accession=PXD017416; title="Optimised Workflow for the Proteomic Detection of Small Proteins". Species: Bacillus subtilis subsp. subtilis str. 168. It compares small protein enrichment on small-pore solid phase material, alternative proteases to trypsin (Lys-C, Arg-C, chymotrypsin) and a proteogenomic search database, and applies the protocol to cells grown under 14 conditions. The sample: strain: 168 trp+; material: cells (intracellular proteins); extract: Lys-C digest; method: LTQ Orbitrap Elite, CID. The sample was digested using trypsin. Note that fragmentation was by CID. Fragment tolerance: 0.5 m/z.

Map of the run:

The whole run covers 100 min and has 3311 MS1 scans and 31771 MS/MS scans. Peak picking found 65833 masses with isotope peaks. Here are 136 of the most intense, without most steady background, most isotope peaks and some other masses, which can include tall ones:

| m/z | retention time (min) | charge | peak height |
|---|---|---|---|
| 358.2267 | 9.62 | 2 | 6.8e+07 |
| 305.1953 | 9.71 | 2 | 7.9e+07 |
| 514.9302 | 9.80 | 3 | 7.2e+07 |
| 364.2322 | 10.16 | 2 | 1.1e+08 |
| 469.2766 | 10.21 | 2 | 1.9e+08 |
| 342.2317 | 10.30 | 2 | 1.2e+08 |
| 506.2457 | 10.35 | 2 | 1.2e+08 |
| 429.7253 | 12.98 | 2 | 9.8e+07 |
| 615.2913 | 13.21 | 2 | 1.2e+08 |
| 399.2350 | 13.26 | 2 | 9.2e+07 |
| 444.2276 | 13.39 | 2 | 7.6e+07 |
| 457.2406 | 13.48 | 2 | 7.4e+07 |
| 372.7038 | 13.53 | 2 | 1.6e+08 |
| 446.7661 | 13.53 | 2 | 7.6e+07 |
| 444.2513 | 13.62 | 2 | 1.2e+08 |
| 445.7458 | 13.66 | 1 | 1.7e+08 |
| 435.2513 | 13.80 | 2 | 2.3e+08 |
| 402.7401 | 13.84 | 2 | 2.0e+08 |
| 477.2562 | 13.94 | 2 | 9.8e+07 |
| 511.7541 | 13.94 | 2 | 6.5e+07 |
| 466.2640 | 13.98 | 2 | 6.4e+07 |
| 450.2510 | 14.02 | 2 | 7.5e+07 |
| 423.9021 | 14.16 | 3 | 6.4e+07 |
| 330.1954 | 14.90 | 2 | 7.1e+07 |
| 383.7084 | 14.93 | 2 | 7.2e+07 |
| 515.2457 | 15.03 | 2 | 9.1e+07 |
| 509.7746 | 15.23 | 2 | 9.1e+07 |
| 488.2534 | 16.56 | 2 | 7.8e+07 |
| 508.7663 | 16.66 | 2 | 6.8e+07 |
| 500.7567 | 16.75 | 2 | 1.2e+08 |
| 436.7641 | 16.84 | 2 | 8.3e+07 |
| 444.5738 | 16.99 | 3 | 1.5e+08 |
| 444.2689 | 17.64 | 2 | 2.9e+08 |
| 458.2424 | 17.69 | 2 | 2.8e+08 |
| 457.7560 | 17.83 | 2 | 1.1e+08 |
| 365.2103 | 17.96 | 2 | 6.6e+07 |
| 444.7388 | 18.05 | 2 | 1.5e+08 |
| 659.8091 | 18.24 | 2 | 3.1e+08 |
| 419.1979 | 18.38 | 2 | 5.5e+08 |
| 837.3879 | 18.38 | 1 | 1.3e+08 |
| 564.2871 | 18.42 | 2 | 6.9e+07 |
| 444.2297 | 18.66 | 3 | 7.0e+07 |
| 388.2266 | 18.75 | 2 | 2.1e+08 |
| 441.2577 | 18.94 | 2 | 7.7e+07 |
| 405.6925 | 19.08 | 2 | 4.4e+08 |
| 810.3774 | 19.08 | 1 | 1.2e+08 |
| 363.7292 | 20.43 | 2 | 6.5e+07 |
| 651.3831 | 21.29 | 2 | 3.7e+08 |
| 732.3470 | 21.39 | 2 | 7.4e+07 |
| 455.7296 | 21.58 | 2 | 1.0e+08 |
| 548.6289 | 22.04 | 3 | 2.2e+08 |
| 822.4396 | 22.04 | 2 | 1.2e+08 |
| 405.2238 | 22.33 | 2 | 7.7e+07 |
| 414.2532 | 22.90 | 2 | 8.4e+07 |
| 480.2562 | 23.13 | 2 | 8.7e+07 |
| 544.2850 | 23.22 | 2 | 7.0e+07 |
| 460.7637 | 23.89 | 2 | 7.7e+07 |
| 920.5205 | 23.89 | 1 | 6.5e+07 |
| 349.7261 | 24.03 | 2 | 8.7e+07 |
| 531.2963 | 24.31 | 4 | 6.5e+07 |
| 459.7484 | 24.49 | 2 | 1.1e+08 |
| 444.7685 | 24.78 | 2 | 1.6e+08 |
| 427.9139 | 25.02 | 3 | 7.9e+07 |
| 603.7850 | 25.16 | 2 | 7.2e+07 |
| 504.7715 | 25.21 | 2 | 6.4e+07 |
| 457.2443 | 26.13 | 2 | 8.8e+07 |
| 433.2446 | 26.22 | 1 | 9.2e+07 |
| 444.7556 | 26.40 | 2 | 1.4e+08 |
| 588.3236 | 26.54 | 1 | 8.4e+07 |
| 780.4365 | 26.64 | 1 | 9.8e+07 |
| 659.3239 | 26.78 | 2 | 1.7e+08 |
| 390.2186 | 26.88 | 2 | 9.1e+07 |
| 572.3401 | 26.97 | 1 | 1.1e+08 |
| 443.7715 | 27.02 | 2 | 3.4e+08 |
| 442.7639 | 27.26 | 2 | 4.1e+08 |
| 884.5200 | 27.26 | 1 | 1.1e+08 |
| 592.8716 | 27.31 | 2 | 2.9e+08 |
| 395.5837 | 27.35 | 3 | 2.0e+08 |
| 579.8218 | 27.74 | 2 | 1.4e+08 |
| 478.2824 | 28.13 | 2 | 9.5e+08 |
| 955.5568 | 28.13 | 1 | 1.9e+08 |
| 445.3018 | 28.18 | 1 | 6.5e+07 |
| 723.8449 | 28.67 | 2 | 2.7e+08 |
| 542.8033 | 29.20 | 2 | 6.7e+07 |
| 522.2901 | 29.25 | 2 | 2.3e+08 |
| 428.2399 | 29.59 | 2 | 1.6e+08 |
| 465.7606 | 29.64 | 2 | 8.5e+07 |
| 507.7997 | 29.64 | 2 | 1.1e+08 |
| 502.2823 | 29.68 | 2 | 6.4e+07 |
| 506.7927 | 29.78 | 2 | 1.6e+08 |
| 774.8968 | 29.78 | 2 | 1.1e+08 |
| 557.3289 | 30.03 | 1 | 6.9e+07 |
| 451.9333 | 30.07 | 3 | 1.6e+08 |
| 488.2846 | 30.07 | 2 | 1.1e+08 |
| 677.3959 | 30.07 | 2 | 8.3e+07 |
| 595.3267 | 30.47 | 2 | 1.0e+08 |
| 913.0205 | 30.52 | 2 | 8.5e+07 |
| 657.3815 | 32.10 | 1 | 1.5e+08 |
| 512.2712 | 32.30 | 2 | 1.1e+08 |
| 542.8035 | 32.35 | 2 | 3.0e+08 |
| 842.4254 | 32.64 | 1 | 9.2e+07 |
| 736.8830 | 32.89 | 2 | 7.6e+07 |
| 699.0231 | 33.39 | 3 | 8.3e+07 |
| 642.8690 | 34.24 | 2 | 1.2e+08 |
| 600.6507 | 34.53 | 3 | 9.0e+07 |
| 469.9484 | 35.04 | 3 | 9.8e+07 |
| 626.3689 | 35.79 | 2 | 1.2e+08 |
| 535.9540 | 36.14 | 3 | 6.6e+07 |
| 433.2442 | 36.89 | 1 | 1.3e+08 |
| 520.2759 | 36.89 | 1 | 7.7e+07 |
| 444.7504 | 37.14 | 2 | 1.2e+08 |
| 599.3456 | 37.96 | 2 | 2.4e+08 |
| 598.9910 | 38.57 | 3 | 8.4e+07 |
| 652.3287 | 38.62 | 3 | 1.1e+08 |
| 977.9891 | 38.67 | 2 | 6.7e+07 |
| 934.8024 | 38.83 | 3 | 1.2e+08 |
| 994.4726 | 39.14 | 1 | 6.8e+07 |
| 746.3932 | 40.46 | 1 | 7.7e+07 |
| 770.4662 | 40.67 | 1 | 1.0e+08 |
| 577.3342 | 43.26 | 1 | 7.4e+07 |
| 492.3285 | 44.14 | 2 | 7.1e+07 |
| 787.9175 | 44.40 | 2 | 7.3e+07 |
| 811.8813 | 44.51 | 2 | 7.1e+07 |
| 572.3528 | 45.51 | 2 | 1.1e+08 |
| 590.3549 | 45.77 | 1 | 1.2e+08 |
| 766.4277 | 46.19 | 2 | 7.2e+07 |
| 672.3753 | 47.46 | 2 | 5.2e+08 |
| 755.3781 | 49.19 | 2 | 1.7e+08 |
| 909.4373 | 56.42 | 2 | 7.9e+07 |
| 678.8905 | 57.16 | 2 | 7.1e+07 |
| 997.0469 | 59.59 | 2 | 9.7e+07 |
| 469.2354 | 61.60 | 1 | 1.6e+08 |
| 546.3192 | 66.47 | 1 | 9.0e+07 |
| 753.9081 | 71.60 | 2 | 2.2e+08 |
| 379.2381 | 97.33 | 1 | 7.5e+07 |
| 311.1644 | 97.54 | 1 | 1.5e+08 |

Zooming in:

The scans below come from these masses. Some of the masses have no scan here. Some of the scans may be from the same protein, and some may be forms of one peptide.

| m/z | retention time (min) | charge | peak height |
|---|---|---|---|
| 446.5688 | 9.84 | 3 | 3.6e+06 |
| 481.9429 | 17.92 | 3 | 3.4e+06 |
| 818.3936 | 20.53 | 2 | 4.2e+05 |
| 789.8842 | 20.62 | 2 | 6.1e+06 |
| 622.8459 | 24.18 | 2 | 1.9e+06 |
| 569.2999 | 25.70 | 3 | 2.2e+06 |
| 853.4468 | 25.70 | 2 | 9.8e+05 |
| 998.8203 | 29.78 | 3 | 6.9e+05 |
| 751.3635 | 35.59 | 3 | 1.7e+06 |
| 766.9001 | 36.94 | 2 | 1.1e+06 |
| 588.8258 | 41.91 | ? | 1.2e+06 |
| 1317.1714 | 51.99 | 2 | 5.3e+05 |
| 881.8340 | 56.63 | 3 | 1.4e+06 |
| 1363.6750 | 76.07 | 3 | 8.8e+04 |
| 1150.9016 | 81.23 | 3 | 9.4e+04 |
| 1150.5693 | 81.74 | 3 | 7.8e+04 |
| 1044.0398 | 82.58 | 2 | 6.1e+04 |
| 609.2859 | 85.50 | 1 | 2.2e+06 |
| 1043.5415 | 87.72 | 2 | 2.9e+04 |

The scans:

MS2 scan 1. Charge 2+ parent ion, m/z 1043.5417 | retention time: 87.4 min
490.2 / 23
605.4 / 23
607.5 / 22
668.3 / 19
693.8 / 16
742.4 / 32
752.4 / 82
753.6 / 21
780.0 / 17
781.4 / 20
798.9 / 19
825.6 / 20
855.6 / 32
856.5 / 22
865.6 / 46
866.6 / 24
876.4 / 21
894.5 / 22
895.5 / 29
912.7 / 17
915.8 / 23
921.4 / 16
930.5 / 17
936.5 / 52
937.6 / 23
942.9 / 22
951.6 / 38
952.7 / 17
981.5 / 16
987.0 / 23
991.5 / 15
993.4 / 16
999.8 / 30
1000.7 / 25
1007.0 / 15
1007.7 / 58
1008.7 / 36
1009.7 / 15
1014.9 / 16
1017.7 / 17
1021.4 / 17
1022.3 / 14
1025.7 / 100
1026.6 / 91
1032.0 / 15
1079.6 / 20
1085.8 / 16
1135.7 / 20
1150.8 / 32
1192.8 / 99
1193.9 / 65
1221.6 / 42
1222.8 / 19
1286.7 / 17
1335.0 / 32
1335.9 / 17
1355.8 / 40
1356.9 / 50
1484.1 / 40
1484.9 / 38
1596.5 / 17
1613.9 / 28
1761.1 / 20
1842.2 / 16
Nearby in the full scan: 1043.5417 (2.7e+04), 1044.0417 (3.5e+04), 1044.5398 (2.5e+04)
Assignments:
490.2	y4
605.4	y5 +D
752.4	y6 +F
865.6	y7 +I
936.5	y8 +A
1007.7	y9 +A
1135.7	y10 +Q
1192.8	y11 +G
1355.8	y12 +Y
1484.1	y13 +Q
742.4	y13(2+)
894.5	b8
951.6	b9 +G
1079.6	b10 +Q
1150.8	b11 +A
1221.6	b12 +A
1335.0	b13 +I
876.4	b8-H2O
753.6	y6 13C
937.6	y8 13C
952.7	b9 13C
1008.7	y9 13C
1193.9	y11 13C
1222.8	b12 13C
1335.9	b13 13C
1484.9	y13 13C
Assignment: IAAAFEQYGQAAIFDMIVK, secure, 99%

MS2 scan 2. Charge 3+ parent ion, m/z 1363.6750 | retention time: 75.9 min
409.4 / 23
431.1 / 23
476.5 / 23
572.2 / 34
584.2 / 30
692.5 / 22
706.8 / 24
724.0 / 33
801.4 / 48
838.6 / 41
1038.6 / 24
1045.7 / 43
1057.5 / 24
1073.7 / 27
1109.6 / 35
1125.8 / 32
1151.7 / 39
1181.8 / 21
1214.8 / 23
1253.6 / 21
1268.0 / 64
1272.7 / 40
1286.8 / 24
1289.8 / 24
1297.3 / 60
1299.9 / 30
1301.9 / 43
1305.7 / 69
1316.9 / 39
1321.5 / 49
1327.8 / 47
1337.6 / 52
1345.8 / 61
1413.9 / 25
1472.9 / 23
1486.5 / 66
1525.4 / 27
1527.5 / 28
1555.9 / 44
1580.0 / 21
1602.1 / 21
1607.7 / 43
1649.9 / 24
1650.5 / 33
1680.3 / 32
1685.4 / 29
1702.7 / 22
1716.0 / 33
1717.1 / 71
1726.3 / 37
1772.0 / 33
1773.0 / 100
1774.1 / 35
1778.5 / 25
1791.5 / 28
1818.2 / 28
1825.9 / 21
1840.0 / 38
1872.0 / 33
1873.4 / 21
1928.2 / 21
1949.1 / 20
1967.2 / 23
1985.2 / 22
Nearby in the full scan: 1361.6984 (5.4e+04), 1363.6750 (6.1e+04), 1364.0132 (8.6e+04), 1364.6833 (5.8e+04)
Assignments: -
Assignment: not identified

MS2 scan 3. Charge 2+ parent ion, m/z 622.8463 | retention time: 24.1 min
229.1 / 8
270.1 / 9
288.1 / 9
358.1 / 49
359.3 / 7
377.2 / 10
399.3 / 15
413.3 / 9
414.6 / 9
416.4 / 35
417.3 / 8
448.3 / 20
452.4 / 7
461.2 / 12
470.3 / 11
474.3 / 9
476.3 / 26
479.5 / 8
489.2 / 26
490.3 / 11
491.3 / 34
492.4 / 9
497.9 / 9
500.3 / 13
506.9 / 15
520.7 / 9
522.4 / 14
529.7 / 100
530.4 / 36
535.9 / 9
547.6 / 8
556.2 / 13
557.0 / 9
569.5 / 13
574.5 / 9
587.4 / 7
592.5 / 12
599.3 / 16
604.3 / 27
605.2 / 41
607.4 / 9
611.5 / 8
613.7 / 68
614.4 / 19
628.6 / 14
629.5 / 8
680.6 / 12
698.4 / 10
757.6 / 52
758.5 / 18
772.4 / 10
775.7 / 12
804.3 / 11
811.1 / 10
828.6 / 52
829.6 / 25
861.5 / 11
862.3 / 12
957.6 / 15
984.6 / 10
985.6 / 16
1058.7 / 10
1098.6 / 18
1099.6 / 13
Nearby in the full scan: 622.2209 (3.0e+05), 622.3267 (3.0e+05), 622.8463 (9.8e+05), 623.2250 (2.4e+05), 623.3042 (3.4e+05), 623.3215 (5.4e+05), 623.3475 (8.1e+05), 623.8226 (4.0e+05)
Assignments:
416.4	y3 +RLK
628.6	y5 +VI
757.6	y6 +E
828.6	y7 +A
957.6	y8 +E
479.5	y8(2+)
1058.7	y9 +T
288.1	b3 +GET
985.6	b9
1098.6	b10 +L
611.5	y5-NH3
270.1	b3-H2O
470.3	b5-H2O
599.3	b6-H2O
698.4	b7-H2O
399.3	b4-H2O or y3-NH3
529.7	y9(2+) or y4
613.7	precursor-H2O(2+)
758.5	y6 13C
829.6	y7 13C
1099.6	b10 13C
Assignment: GETEAEVIRLK, secure, 99%

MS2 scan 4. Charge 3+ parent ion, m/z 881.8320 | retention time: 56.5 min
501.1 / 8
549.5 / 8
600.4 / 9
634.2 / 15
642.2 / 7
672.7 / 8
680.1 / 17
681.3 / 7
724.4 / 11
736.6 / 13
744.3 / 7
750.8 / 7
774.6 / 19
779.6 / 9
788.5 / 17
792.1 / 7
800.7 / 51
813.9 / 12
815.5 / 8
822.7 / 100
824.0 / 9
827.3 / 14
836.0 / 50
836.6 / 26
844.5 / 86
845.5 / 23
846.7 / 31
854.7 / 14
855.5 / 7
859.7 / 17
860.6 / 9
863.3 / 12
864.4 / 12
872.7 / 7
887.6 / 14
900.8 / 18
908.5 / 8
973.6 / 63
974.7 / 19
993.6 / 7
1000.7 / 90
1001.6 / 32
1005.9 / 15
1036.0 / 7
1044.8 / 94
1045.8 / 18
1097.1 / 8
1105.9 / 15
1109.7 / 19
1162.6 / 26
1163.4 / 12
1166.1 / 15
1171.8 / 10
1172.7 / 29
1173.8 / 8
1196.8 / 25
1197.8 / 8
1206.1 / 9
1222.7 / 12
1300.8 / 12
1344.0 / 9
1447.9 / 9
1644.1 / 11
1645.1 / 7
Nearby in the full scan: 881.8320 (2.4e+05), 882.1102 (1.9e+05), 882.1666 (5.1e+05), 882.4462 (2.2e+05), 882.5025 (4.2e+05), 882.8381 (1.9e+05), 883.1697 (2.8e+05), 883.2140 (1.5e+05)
Assignments:
844.5	y8
973.6	y9 +E
1044.8	y10 +A
1172.7	y11 +Q
1300.8	y12 +Q
1447.9	y13 +F
724.4	y13(2+)
1644.1	y15 +PV
822.7	y15(2+)
1109.7	y21(2+)
788.5	b8
887.6	b9 +V
1000.7	b10 +L
501.1	b10(2+)
549.5	b11(2+) +P
1344.0	b13 +VF
672.7	b13(2+)
736.6	b14(2+) +Q
800.7	b15(2+) +Q
836.0	b16(2+) +A
900.8	b17(2+) +E
1005.9	b19(2+) +PL
1105.9	b21(2+) +SL
1162.6	b22(2+) +L
1206.1	b23(2+) +S
1196.8	b12 or b23-H2O(2+)
845.5	y8 13C
974.7	y9 13C
1001.6	b10 13C
1045.8	y10 13C
1173.8	y11 13C
1645.1	y15 13C
Assignment: IVRGGGTFVLPVFQQAEPLSLLSSK, secure, 99%

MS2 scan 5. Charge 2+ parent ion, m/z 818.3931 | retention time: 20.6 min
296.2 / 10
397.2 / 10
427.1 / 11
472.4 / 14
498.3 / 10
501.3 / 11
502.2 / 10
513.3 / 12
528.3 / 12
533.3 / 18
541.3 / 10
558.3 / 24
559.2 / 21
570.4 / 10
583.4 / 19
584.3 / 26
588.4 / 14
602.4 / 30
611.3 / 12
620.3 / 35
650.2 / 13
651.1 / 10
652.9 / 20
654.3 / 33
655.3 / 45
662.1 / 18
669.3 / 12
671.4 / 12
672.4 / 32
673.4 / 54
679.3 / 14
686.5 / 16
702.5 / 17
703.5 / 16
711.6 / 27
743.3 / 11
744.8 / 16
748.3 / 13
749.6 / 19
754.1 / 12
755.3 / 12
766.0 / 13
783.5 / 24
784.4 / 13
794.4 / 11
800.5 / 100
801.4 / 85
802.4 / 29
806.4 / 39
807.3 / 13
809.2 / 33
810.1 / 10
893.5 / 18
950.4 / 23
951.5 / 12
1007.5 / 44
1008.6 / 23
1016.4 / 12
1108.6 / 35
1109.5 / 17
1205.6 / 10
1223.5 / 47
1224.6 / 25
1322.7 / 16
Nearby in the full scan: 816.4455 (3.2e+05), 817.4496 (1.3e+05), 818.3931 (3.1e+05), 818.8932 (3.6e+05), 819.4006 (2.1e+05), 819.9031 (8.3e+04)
Assignments: -
Assignment: not identified

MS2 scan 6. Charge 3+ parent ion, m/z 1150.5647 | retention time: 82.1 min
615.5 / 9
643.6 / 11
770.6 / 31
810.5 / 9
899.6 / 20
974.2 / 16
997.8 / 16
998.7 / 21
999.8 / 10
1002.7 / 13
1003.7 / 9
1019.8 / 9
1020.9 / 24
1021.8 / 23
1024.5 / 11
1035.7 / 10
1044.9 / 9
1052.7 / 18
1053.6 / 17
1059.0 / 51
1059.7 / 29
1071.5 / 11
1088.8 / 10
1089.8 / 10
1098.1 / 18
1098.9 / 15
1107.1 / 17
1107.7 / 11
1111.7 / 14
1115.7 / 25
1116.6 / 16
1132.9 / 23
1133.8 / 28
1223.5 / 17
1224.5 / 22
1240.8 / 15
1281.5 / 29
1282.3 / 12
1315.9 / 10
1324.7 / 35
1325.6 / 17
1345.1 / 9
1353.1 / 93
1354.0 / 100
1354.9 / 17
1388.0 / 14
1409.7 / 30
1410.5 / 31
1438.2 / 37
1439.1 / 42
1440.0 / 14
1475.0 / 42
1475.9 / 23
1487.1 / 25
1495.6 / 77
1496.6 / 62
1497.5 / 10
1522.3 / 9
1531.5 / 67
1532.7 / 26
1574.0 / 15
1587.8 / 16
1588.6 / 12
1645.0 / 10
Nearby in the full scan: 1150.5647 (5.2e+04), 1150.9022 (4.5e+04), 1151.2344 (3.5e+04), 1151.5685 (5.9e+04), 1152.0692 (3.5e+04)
Assignments:
1088.8	y9
974.2	y16(2+)
1059.0	y18(2+) +AV
1115.7	y19(2+) +I
1223.5	y21(2+) +TD
1281.5	y22(2+) +D
1324.7	y23(2+) +S
1353.1	y24(2+) +G
1409.7	y25(2+) +L
1438.2	y26(2+) +G
1495.6	y27(2+) +N
1020.9	y28(3+) +A
1052.7	b20(2+)
1071.5	y9-NH3
Assignment: YLLANGLGSDTDIAVQDDIEEEESLDIVRQ[Deamidated]K, uncertain, 50% / YLLANGLGSDTDIAVQ[Deamidated]DDIEEEESLDIVRQK, outside chance, 30% / something unlisted, outside chance, 20%
Localization is not certain.

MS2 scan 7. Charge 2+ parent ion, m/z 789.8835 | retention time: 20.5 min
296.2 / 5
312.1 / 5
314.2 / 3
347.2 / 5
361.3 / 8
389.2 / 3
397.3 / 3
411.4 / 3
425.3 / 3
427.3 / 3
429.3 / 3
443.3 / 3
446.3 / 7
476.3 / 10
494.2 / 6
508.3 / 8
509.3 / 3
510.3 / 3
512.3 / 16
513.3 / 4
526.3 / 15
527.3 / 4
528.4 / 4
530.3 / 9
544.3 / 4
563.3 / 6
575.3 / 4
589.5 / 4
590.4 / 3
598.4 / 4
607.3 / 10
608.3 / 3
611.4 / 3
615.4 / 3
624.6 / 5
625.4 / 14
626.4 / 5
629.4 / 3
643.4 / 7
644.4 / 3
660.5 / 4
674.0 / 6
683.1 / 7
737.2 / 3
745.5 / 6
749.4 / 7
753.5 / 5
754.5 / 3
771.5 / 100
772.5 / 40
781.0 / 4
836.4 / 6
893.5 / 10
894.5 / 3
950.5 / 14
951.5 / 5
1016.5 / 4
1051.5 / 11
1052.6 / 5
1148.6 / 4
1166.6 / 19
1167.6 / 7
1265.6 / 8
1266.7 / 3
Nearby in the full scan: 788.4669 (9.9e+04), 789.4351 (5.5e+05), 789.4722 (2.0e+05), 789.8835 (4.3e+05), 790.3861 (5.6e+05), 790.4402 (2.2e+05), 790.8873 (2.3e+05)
Assignments:
389.2	y4
476.3	y5 +S
563.3	y6 +S
749.4	y8 +GE
836.4	y9 +S
893.5	y10 +G
950.5	y11 +G
1051.5	y12 +T
526.3	y12(2+)
1166.6	y13 +D
1265.6	y14 +V
528.4	b5
629.4	b6 +T
1016.5	b11
1148.6	y13-H2O
296.2	b3-H2O
611.4	b6-H2O
781.0	precursor-H2O(2+)
894.5	y10 13C
951.5	y11 13C
1052.6	y12 13C
1167.6	y13 13C
1266.7	y14 13C
Assignment: ITVVDTGGSGESSGANK, secure, 99%

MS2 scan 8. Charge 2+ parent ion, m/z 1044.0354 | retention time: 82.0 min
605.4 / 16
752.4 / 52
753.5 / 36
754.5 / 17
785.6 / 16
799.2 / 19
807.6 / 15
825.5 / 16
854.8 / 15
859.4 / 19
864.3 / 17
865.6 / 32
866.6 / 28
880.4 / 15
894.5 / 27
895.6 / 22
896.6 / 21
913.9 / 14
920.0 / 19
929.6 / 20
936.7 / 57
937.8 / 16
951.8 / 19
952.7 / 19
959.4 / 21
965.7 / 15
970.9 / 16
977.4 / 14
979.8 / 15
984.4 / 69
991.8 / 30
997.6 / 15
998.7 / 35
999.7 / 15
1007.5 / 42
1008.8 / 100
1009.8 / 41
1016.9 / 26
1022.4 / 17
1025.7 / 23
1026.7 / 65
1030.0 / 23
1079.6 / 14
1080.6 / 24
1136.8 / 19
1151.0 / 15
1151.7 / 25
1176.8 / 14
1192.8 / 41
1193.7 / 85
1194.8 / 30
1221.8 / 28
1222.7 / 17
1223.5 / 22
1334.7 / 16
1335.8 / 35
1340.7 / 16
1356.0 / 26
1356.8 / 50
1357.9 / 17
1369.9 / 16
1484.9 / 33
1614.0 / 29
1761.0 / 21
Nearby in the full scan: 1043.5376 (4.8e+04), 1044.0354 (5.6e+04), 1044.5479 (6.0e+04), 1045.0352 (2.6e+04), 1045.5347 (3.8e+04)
Compared with scan 1, this peptide measures about 0.99 Da heavier. The peaks in common include scan 1's b8, y5, y6, y7, y8 and y9.
Assignments:
605.4	y5
752.4	y6 +F
865.6	y7 +I
936.7	y8 +A
1007.5	y9 +A
1136.8	y10 +Q[Deamidated]
1193.7	y11 +G
1356.8	y12 +Y
1484.9	y13 +Q
1614.0	y14 +E
807.6	y14(2+)
1761.0	y15 +F
894.5	b8
1080.6	b10 +GQ[Deamidated]
1151.7	b11 +A
1335.8	b13 +AI
1176.8	y11-NH3
937.8	y8 13C
1194.8	y11 13C
1357.9	y12 13C
Assignment: IAAAFEQYGQ[Deamidated]AAIFDMIVK, probable, 85% / IAAAFEQ[Deamidated]YGQAAIFDMIVK, outside chance, 5%
Localization is not certain.

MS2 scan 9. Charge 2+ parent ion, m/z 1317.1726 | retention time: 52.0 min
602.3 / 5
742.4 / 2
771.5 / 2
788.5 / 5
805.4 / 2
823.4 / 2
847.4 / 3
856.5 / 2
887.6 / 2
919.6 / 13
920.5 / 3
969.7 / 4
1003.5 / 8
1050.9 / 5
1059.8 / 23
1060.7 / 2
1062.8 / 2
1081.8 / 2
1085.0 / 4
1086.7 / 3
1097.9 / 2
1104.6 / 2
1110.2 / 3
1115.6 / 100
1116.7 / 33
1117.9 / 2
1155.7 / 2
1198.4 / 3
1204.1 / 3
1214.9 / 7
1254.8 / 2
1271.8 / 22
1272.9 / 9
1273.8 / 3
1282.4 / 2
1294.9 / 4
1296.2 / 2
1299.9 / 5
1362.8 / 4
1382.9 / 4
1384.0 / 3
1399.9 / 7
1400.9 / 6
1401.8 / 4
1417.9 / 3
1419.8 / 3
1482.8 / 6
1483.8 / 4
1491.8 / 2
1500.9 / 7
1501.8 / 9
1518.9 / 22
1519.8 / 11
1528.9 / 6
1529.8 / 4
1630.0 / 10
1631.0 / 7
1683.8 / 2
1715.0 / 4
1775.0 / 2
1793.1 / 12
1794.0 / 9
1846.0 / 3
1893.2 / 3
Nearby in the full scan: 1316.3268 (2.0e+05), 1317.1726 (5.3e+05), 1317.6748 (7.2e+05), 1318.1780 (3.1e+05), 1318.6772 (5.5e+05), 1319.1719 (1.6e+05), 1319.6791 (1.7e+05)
Assignments:
602.3	y6
788.5	y8 +AD
919.6	y9 +M
1115.6	y11 +PV
1214.9	y12 +V
1271.8	y13 +G
1399.9	y14 +Q
1528.9	y15 +E
1630.0	y16 +T
1793.1	y17 +Y
1059.8	y20(2+) +PEV
1110.2	y21(2+) +T
742.4	b7
1362.8	b12
1419.8	b13 +G
1518.9	b14 +V
1715.0	b16 +PV
1846.0	b17 +M
771.5	y8-NH3
1382.9	y14-NH3
1775.0	y17-H2O
823.4	b8-H2O
1500.9	b14-H2O
1501.8	b14-NH3
920.5	y9 13C
1116.7	y11 13C
1272.9	y13 13C
1384.0	y14-NH3 13C
1400.9	y14 13C
1519.8	b14 13C
1529.8	y15 13C
1631.0	y16 13C
1794.0	y17 13C
Assignment: LDVSTPEVYTEQGVPVMADGTAIIK, secure, 99%

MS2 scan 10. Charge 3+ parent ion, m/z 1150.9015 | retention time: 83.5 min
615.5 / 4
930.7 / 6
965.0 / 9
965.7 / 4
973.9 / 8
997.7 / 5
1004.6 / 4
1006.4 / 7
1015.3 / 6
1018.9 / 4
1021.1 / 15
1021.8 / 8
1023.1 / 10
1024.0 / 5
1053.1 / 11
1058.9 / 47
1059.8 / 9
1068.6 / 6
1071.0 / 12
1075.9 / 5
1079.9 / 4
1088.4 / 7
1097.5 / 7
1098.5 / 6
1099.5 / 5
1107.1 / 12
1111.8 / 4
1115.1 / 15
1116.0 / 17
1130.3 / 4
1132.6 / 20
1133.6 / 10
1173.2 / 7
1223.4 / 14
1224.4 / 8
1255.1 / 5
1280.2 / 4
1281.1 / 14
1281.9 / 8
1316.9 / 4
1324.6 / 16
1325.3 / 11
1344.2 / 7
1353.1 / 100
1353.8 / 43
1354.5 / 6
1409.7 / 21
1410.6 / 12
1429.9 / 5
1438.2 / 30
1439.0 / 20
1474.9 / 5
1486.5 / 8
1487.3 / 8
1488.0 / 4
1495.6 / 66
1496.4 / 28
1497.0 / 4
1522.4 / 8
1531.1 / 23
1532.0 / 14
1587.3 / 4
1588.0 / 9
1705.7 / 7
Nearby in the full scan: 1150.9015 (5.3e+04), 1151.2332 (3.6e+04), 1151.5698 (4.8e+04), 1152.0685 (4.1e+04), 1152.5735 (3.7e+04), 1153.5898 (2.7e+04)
Assignments:
1116.0	y19(2+)
1223.4	y21(2+) +TD
1324.6	y23(2+) +SD
1353.1	y24(2+) +G
1409.7	y25(2+) +L
1438.2	y26(2+) +G
1495.6	y27(2+) +N
1531.1	y28(2+) +A
1021.1	y28(3+)
1587.3	y29(2+) +L
1004.6	b10
1588.0	b29(2+)
965.0	y16-H2O(2+)
1344.2	y24-H2O(2+)
1058.9	y18(2+) or y29(3+)
Assignment: YLLANGLGSDTDIAVQDDIEEEESLDIVRQ[Deamidated]K via the M+1 peak, favoured, 75% / YLLAN[Deamidated]GLGSDTDIAVQDDIEEEESLDIVRQ[Deamidated]K, outside chance, 5% / YLLAN[Deamidated]GLGSDTDIAVQ[Deamidated]DDIEEEESLDIVRQK, outside chance, 5%

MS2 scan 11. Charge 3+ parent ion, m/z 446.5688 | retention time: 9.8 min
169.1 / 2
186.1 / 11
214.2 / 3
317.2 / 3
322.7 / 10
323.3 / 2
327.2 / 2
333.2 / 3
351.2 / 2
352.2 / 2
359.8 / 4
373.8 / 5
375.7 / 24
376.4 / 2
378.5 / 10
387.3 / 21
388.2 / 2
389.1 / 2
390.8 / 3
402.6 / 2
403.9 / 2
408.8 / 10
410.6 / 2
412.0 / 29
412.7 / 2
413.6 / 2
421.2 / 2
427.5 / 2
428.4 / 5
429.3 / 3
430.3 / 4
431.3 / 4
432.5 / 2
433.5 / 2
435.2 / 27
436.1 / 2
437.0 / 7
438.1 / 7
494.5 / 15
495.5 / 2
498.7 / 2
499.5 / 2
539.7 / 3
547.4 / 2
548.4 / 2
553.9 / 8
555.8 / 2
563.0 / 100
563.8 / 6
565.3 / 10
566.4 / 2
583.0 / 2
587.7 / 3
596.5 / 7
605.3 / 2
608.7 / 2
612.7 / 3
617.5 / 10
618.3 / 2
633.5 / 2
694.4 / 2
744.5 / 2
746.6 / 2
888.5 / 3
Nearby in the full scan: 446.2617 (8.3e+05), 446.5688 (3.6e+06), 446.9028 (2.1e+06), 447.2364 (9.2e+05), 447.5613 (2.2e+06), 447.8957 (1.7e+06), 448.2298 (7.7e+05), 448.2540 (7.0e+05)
Assignments:
322.7	y6(2+)
387.3	y7(2+) +E
888.5	y8 +D
494.5	y9(2+) +V
563.0	y10(2+) +H
375.7	y10(3+)
408.8	y11(3+) +V
214.2	b2 +NV
351.2	b3 +H
565.3	b5 +VD
694.4	b6 +E
376.4	b7(2+) +G
539.7	b10(2+) +GNR
596.5	b11(2+) +I
333.2	b3-H2O
186.1	a2
378.5	y7-H2O(2+) or y7-NH3(2+)
566.4	b5 13C
Assignment: NVHVDEGGNRIK, secure, 99%

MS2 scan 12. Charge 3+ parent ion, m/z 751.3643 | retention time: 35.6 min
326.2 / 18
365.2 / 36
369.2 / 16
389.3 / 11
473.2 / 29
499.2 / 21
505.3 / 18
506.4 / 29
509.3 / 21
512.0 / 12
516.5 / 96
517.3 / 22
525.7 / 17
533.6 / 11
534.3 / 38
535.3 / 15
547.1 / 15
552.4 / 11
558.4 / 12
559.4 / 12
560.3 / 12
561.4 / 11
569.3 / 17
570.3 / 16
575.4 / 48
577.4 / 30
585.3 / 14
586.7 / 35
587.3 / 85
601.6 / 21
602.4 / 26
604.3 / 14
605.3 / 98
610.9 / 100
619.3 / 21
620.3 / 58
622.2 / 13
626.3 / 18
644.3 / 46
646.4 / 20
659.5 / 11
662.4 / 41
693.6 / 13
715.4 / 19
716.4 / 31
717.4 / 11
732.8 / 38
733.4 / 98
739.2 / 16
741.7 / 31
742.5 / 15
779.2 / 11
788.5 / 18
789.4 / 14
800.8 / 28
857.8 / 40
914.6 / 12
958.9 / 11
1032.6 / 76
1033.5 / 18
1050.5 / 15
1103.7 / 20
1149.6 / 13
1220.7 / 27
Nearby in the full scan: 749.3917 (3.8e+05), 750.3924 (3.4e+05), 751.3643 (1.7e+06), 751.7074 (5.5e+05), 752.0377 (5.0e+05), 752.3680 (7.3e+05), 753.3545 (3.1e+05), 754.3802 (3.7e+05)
Assignments:
646.4	y6
788.5	y8 +AA
1032.6	y10 +PF
1103.7	y11 +A
552.4	y11(2+)
779.2	y16(2+)
559.4	b4
1050.5	b9
525.7	b9(2+)
1149.6	b10 +V
575.4	b10(2+)
1220.7	b11 +A
610.9	b11(2+)
659.5	b12(2+) +P
732.8	b13(2+) +F
1033.5	y10 13C
Assignment: YEHEHPSGIVAPFAAEEALGK, probable, 90%

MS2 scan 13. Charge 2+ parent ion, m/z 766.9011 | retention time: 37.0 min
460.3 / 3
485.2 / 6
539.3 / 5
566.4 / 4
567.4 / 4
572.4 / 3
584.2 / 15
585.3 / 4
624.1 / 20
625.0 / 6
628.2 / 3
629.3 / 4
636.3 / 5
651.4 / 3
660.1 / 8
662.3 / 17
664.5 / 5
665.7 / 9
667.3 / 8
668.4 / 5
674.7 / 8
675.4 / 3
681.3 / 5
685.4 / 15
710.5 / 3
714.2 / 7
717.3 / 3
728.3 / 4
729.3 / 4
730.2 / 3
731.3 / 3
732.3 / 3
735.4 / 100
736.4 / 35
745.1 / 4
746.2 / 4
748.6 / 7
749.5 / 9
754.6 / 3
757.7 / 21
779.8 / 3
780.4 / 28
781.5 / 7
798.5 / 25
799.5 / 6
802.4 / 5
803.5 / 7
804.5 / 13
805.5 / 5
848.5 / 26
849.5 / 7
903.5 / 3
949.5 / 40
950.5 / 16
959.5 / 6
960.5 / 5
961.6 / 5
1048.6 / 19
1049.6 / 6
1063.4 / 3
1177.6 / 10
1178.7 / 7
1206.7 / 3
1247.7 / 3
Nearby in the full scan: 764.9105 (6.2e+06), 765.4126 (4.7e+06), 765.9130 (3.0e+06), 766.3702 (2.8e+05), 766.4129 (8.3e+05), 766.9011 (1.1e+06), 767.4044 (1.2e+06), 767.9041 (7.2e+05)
Assignments:
735.4	y7
848.5	y8 +I
949.5	y9 +T
1048.6	y10 +V
1177.6	y11 +E
485.2	b5
584.2	b6 +V
685.4	b7 +T
798.5	b8 +I
566.4	b6-H2O
667.3	b7-H2O
780.4	b8-H2O
757.7	precursor-H2O(2+)
585.3	b6 13C
736.4	y7 13C
799.5	b8 13C
849.5	y8 13C
950.5	y9 13C
1049.6	y10 13C
1178.7	y11 13C
Assignment: GGQIEVTIPEYAGAK, probable, 90%

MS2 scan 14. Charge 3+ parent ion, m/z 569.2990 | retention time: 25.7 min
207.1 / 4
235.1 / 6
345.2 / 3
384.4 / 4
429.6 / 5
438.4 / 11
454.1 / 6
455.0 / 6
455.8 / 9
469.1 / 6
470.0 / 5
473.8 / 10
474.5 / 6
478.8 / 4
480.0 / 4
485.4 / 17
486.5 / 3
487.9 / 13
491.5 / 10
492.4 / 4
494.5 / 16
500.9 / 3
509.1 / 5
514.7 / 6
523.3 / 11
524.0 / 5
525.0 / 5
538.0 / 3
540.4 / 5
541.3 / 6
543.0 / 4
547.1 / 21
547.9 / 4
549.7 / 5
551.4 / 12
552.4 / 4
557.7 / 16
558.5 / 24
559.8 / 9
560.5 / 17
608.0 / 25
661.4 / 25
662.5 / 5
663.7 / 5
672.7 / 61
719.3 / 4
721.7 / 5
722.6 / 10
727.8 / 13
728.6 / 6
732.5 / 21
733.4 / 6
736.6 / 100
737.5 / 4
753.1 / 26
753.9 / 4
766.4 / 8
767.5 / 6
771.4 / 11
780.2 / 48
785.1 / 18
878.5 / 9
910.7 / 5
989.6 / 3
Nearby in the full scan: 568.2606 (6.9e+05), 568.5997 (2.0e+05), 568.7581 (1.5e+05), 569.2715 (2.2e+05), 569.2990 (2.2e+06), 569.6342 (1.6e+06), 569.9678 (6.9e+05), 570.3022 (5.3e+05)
Assignments:
661.4	y6
732.5	y7 +A
494.5	y9(2+) +RV
558.5	y10(2+) +Q
608.0	y11(2+) +V
672.7	y12(2+) +E
736.6	y13(2+) +Q
491.5	y13(3+)
780.2	y14(2+) +S
235.1	b2 +FS
719.3	b6
438.4	b7(2+) +R
487.9	b8(2+) +V
523.3	b9(2+) +A
345.2	b3-H2O
207.1	a2
485.4	y9-H2O(2+) or y13-H2O(3+)
662.5	y6 13C
733.4	y7 13C
Assignment: FSQEVQRVASQDLAK, secure, 99%

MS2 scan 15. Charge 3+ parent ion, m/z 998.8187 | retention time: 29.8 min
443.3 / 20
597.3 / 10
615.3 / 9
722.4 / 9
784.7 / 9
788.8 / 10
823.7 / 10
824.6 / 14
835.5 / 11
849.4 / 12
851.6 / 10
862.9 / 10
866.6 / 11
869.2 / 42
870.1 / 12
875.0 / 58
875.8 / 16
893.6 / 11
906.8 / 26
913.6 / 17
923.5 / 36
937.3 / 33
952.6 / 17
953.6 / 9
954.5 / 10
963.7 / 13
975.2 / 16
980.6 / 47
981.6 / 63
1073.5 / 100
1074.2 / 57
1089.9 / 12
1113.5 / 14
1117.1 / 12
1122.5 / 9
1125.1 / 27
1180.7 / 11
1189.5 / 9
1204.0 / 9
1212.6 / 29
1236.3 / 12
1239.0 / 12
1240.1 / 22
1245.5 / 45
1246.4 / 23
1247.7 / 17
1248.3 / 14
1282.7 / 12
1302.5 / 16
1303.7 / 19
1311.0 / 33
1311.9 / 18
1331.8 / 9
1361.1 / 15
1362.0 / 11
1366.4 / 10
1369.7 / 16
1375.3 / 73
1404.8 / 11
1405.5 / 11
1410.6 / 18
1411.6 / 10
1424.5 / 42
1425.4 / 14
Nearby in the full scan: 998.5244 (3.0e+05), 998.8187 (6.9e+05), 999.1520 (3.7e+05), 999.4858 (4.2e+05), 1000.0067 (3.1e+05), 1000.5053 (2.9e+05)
Assignments:
788.8	y13(2+)
866.6	y14(2+) +R
1212.6	y20(2+)
1248.3	y21(2+) +A
1369.7	y23(2+) +DQ
913.6	y23(3+)
1405.5	y24(2+) +A
937.3	y24(3+)
849.4	b8
1117.1	b20(2+)
1311.0	b23(2+) +QEM
1375.3	b24(2+) +Q
1424.5	b25(2+) +V
952.6	b17(2+) or y16(2+)
1073.5	y18(2+) or b10-H2O
1245.5	b22(2+) or b12-H2O
Assignment: ANADQAYDLETARARQ[Deamidated]QVTEQEMQVK, uncertain, 40% / ANADQAYDLETARARQQ[Deamidated]VTEQEMQVK, outside chance, 35% / ANADQAYDLETARARQQVTEQ[Deamidated]EMQVK, outside chance, 5% / something unlisted, outside chance, 20%
Localization is not certain.

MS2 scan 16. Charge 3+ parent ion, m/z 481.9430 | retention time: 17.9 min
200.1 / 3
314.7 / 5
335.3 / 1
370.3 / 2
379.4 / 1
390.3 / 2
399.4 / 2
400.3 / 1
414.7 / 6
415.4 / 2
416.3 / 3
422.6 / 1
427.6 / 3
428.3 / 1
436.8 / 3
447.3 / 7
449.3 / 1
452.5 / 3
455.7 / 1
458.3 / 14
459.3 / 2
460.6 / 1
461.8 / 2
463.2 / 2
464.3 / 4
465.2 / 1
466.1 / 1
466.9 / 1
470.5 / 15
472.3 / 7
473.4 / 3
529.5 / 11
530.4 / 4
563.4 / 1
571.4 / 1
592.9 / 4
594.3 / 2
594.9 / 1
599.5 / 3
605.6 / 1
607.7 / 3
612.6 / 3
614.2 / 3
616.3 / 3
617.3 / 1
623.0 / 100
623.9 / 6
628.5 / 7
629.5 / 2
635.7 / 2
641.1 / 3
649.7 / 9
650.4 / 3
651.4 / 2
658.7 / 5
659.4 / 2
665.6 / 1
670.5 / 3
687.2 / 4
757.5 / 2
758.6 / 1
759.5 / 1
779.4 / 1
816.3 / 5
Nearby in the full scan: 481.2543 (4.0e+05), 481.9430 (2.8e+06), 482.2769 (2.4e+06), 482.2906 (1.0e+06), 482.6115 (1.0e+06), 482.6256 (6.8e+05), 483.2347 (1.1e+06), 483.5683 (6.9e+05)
Compared with scan 3, the neutral mass is about 199.13 Da heavier. Recurring here: scan 3's y3, y5 and y6.
Assignments:
416.3	y3 +RLK
529.5	y4 +I
628.5	y5 +V
757.5	y6 +E
414.7	y7(2+) +A
594.3	y10(2+) +ETE
623.0	y11(2+) +G
200.1	b2 +AK
616.3	b6
816.3	b8 +AE
592.9	b11(2+) +VIR
649.7	b12(2+) +L
470.5	y8-H2O(2+)
458.3	b9(2+) or y12(3+)
530.4	y4 13C
617.3	b6 13C
629.5	y5 13C
Assignment: AKGETEAEVIRLK, secure, 99%

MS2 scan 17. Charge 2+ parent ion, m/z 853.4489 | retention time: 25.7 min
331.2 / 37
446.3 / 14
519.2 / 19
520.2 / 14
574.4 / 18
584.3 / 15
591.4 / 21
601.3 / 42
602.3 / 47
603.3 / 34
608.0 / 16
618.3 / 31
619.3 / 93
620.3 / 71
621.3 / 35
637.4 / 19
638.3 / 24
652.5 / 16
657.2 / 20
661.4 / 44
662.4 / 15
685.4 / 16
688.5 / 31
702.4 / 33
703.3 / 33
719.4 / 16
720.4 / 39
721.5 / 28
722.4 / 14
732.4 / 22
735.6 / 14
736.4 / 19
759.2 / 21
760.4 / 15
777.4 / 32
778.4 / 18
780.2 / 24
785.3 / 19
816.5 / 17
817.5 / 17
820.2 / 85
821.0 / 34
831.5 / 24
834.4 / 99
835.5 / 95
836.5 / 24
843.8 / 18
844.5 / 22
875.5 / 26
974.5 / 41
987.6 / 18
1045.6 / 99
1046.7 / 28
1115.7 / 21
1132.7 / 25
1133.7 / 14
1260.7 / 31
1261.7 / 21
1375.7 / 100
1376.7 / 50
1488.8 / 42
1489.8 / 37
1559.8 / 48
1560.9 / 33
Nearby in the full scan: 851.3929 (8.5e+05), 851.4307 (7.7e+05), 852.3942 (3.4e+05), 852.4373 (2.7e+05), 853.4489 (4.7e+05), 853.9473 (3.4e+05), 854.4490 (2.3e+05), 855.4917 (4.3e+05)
The same neutral mass as scan 14, in a different charge state and at about the same time. Recurring here: scan 14's b6, y6, y7, y11(2+) and y14(2+).
Assignments:
331.2	y3 +LAK
446.3	y4 +D
574.4	y5 +Q
661.4	y6 +S
732.4	y7 +A
831.5	y8 +V
987.6	y9 +R
1115.7	y10 +Q
608.0	y11(2+) +V
780.2	y14(2+) +SQE
591.4	b5
719.4	b6 +Q
875.5	b7 +R
974.5	b8 +V
1045.6	b9 +A
1132.7	b10 +S
1260.7	b11 +Q
1375.7	b12 +D
688.5	b12(2+)
1488.8	b13 +L
1559.8	b14 +A
702.4	b6-NH3
844.5	precursor-H2O(2+)
662.4	y6 13C
1046.7	b9 13C
1133.7	b10 13C
1261.7	b11 13C
1376.7	b12 13C
1489.8	b13 13C
1560.9	b14 13C
Assignment: FSQEVQRVASQDLAK, secure, 99%

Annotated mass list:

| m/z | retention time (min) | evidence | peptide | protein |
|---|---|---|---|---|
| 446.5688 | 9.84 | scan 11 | NVHVDEGGNRIK | floT |
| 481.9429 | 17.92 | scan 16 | AKGETEAEVIRLK | floT |
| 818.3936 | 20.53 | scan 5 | no label | - |
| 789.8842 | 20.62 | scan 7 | ITVVDTGGSGESSGANK | floT |
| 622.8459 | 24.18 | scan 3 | GETEAEVIRLK | floT |
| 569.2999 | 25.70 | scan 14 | FSQEVQRVASQDLAK | floT |
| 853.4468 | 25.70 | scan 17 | FSQEVQRVASQDLAK | floT |
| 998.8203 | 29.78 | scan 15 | ANADQAYDLETARARQ[Deamidated]QVTEQEMQVK (only a guess) | floT, if the peptide is right |
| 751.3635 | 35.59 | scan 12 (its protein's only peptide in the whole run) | YEHEHPSGIVAPFAAEEALGK | skfG (rests on one peptide) |
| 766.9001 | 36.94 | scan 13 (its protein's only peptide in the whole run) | GGQIEVTIPEYAGAK | ydcP (rests on one peptide) |
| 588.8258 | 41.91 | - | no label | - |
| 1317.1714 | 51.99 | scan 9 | LDVSTPEVYTEQGVPVMADGTAIIK | floT |
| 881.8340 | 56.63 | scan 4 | IVRGGGTFVLPVFQQAEPLSLLSSK | floT |
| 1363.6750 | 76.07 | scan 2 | no label | - |
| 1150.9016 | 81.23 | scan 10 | YLLANGLGSDTDIAVQDDIEEEESLDIVRQ[Deamidated]K via the M+1 peak (modification uncertain) | yvyD |
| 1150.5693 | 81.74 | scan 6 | YLLANGLGSDTDIAVQDDIEEEESLDIVRQ[Deamidated]K (uncertain) | yvyD, if the peptide is right |
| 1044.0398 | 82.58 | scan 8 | IAAAFEQYGQ[Deamidated]AAIFDMIVK (site uncertain) | floT |
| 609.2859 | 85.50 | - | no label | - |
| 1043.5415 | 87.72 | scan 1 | IAAAFEQYGQAAIFDMIVK | floT |

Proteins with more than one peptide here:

- Scans 1, 3, 4, 7, 8, 9, 11, 14, 16 and 17: 8 peptides of Flotillin-like protein FloT (floT, O32076). These scans cover residues 47-108, 162-176, 375-387, 398-416 and 435-451 of its 509 residues. Scan 15 may belong here too.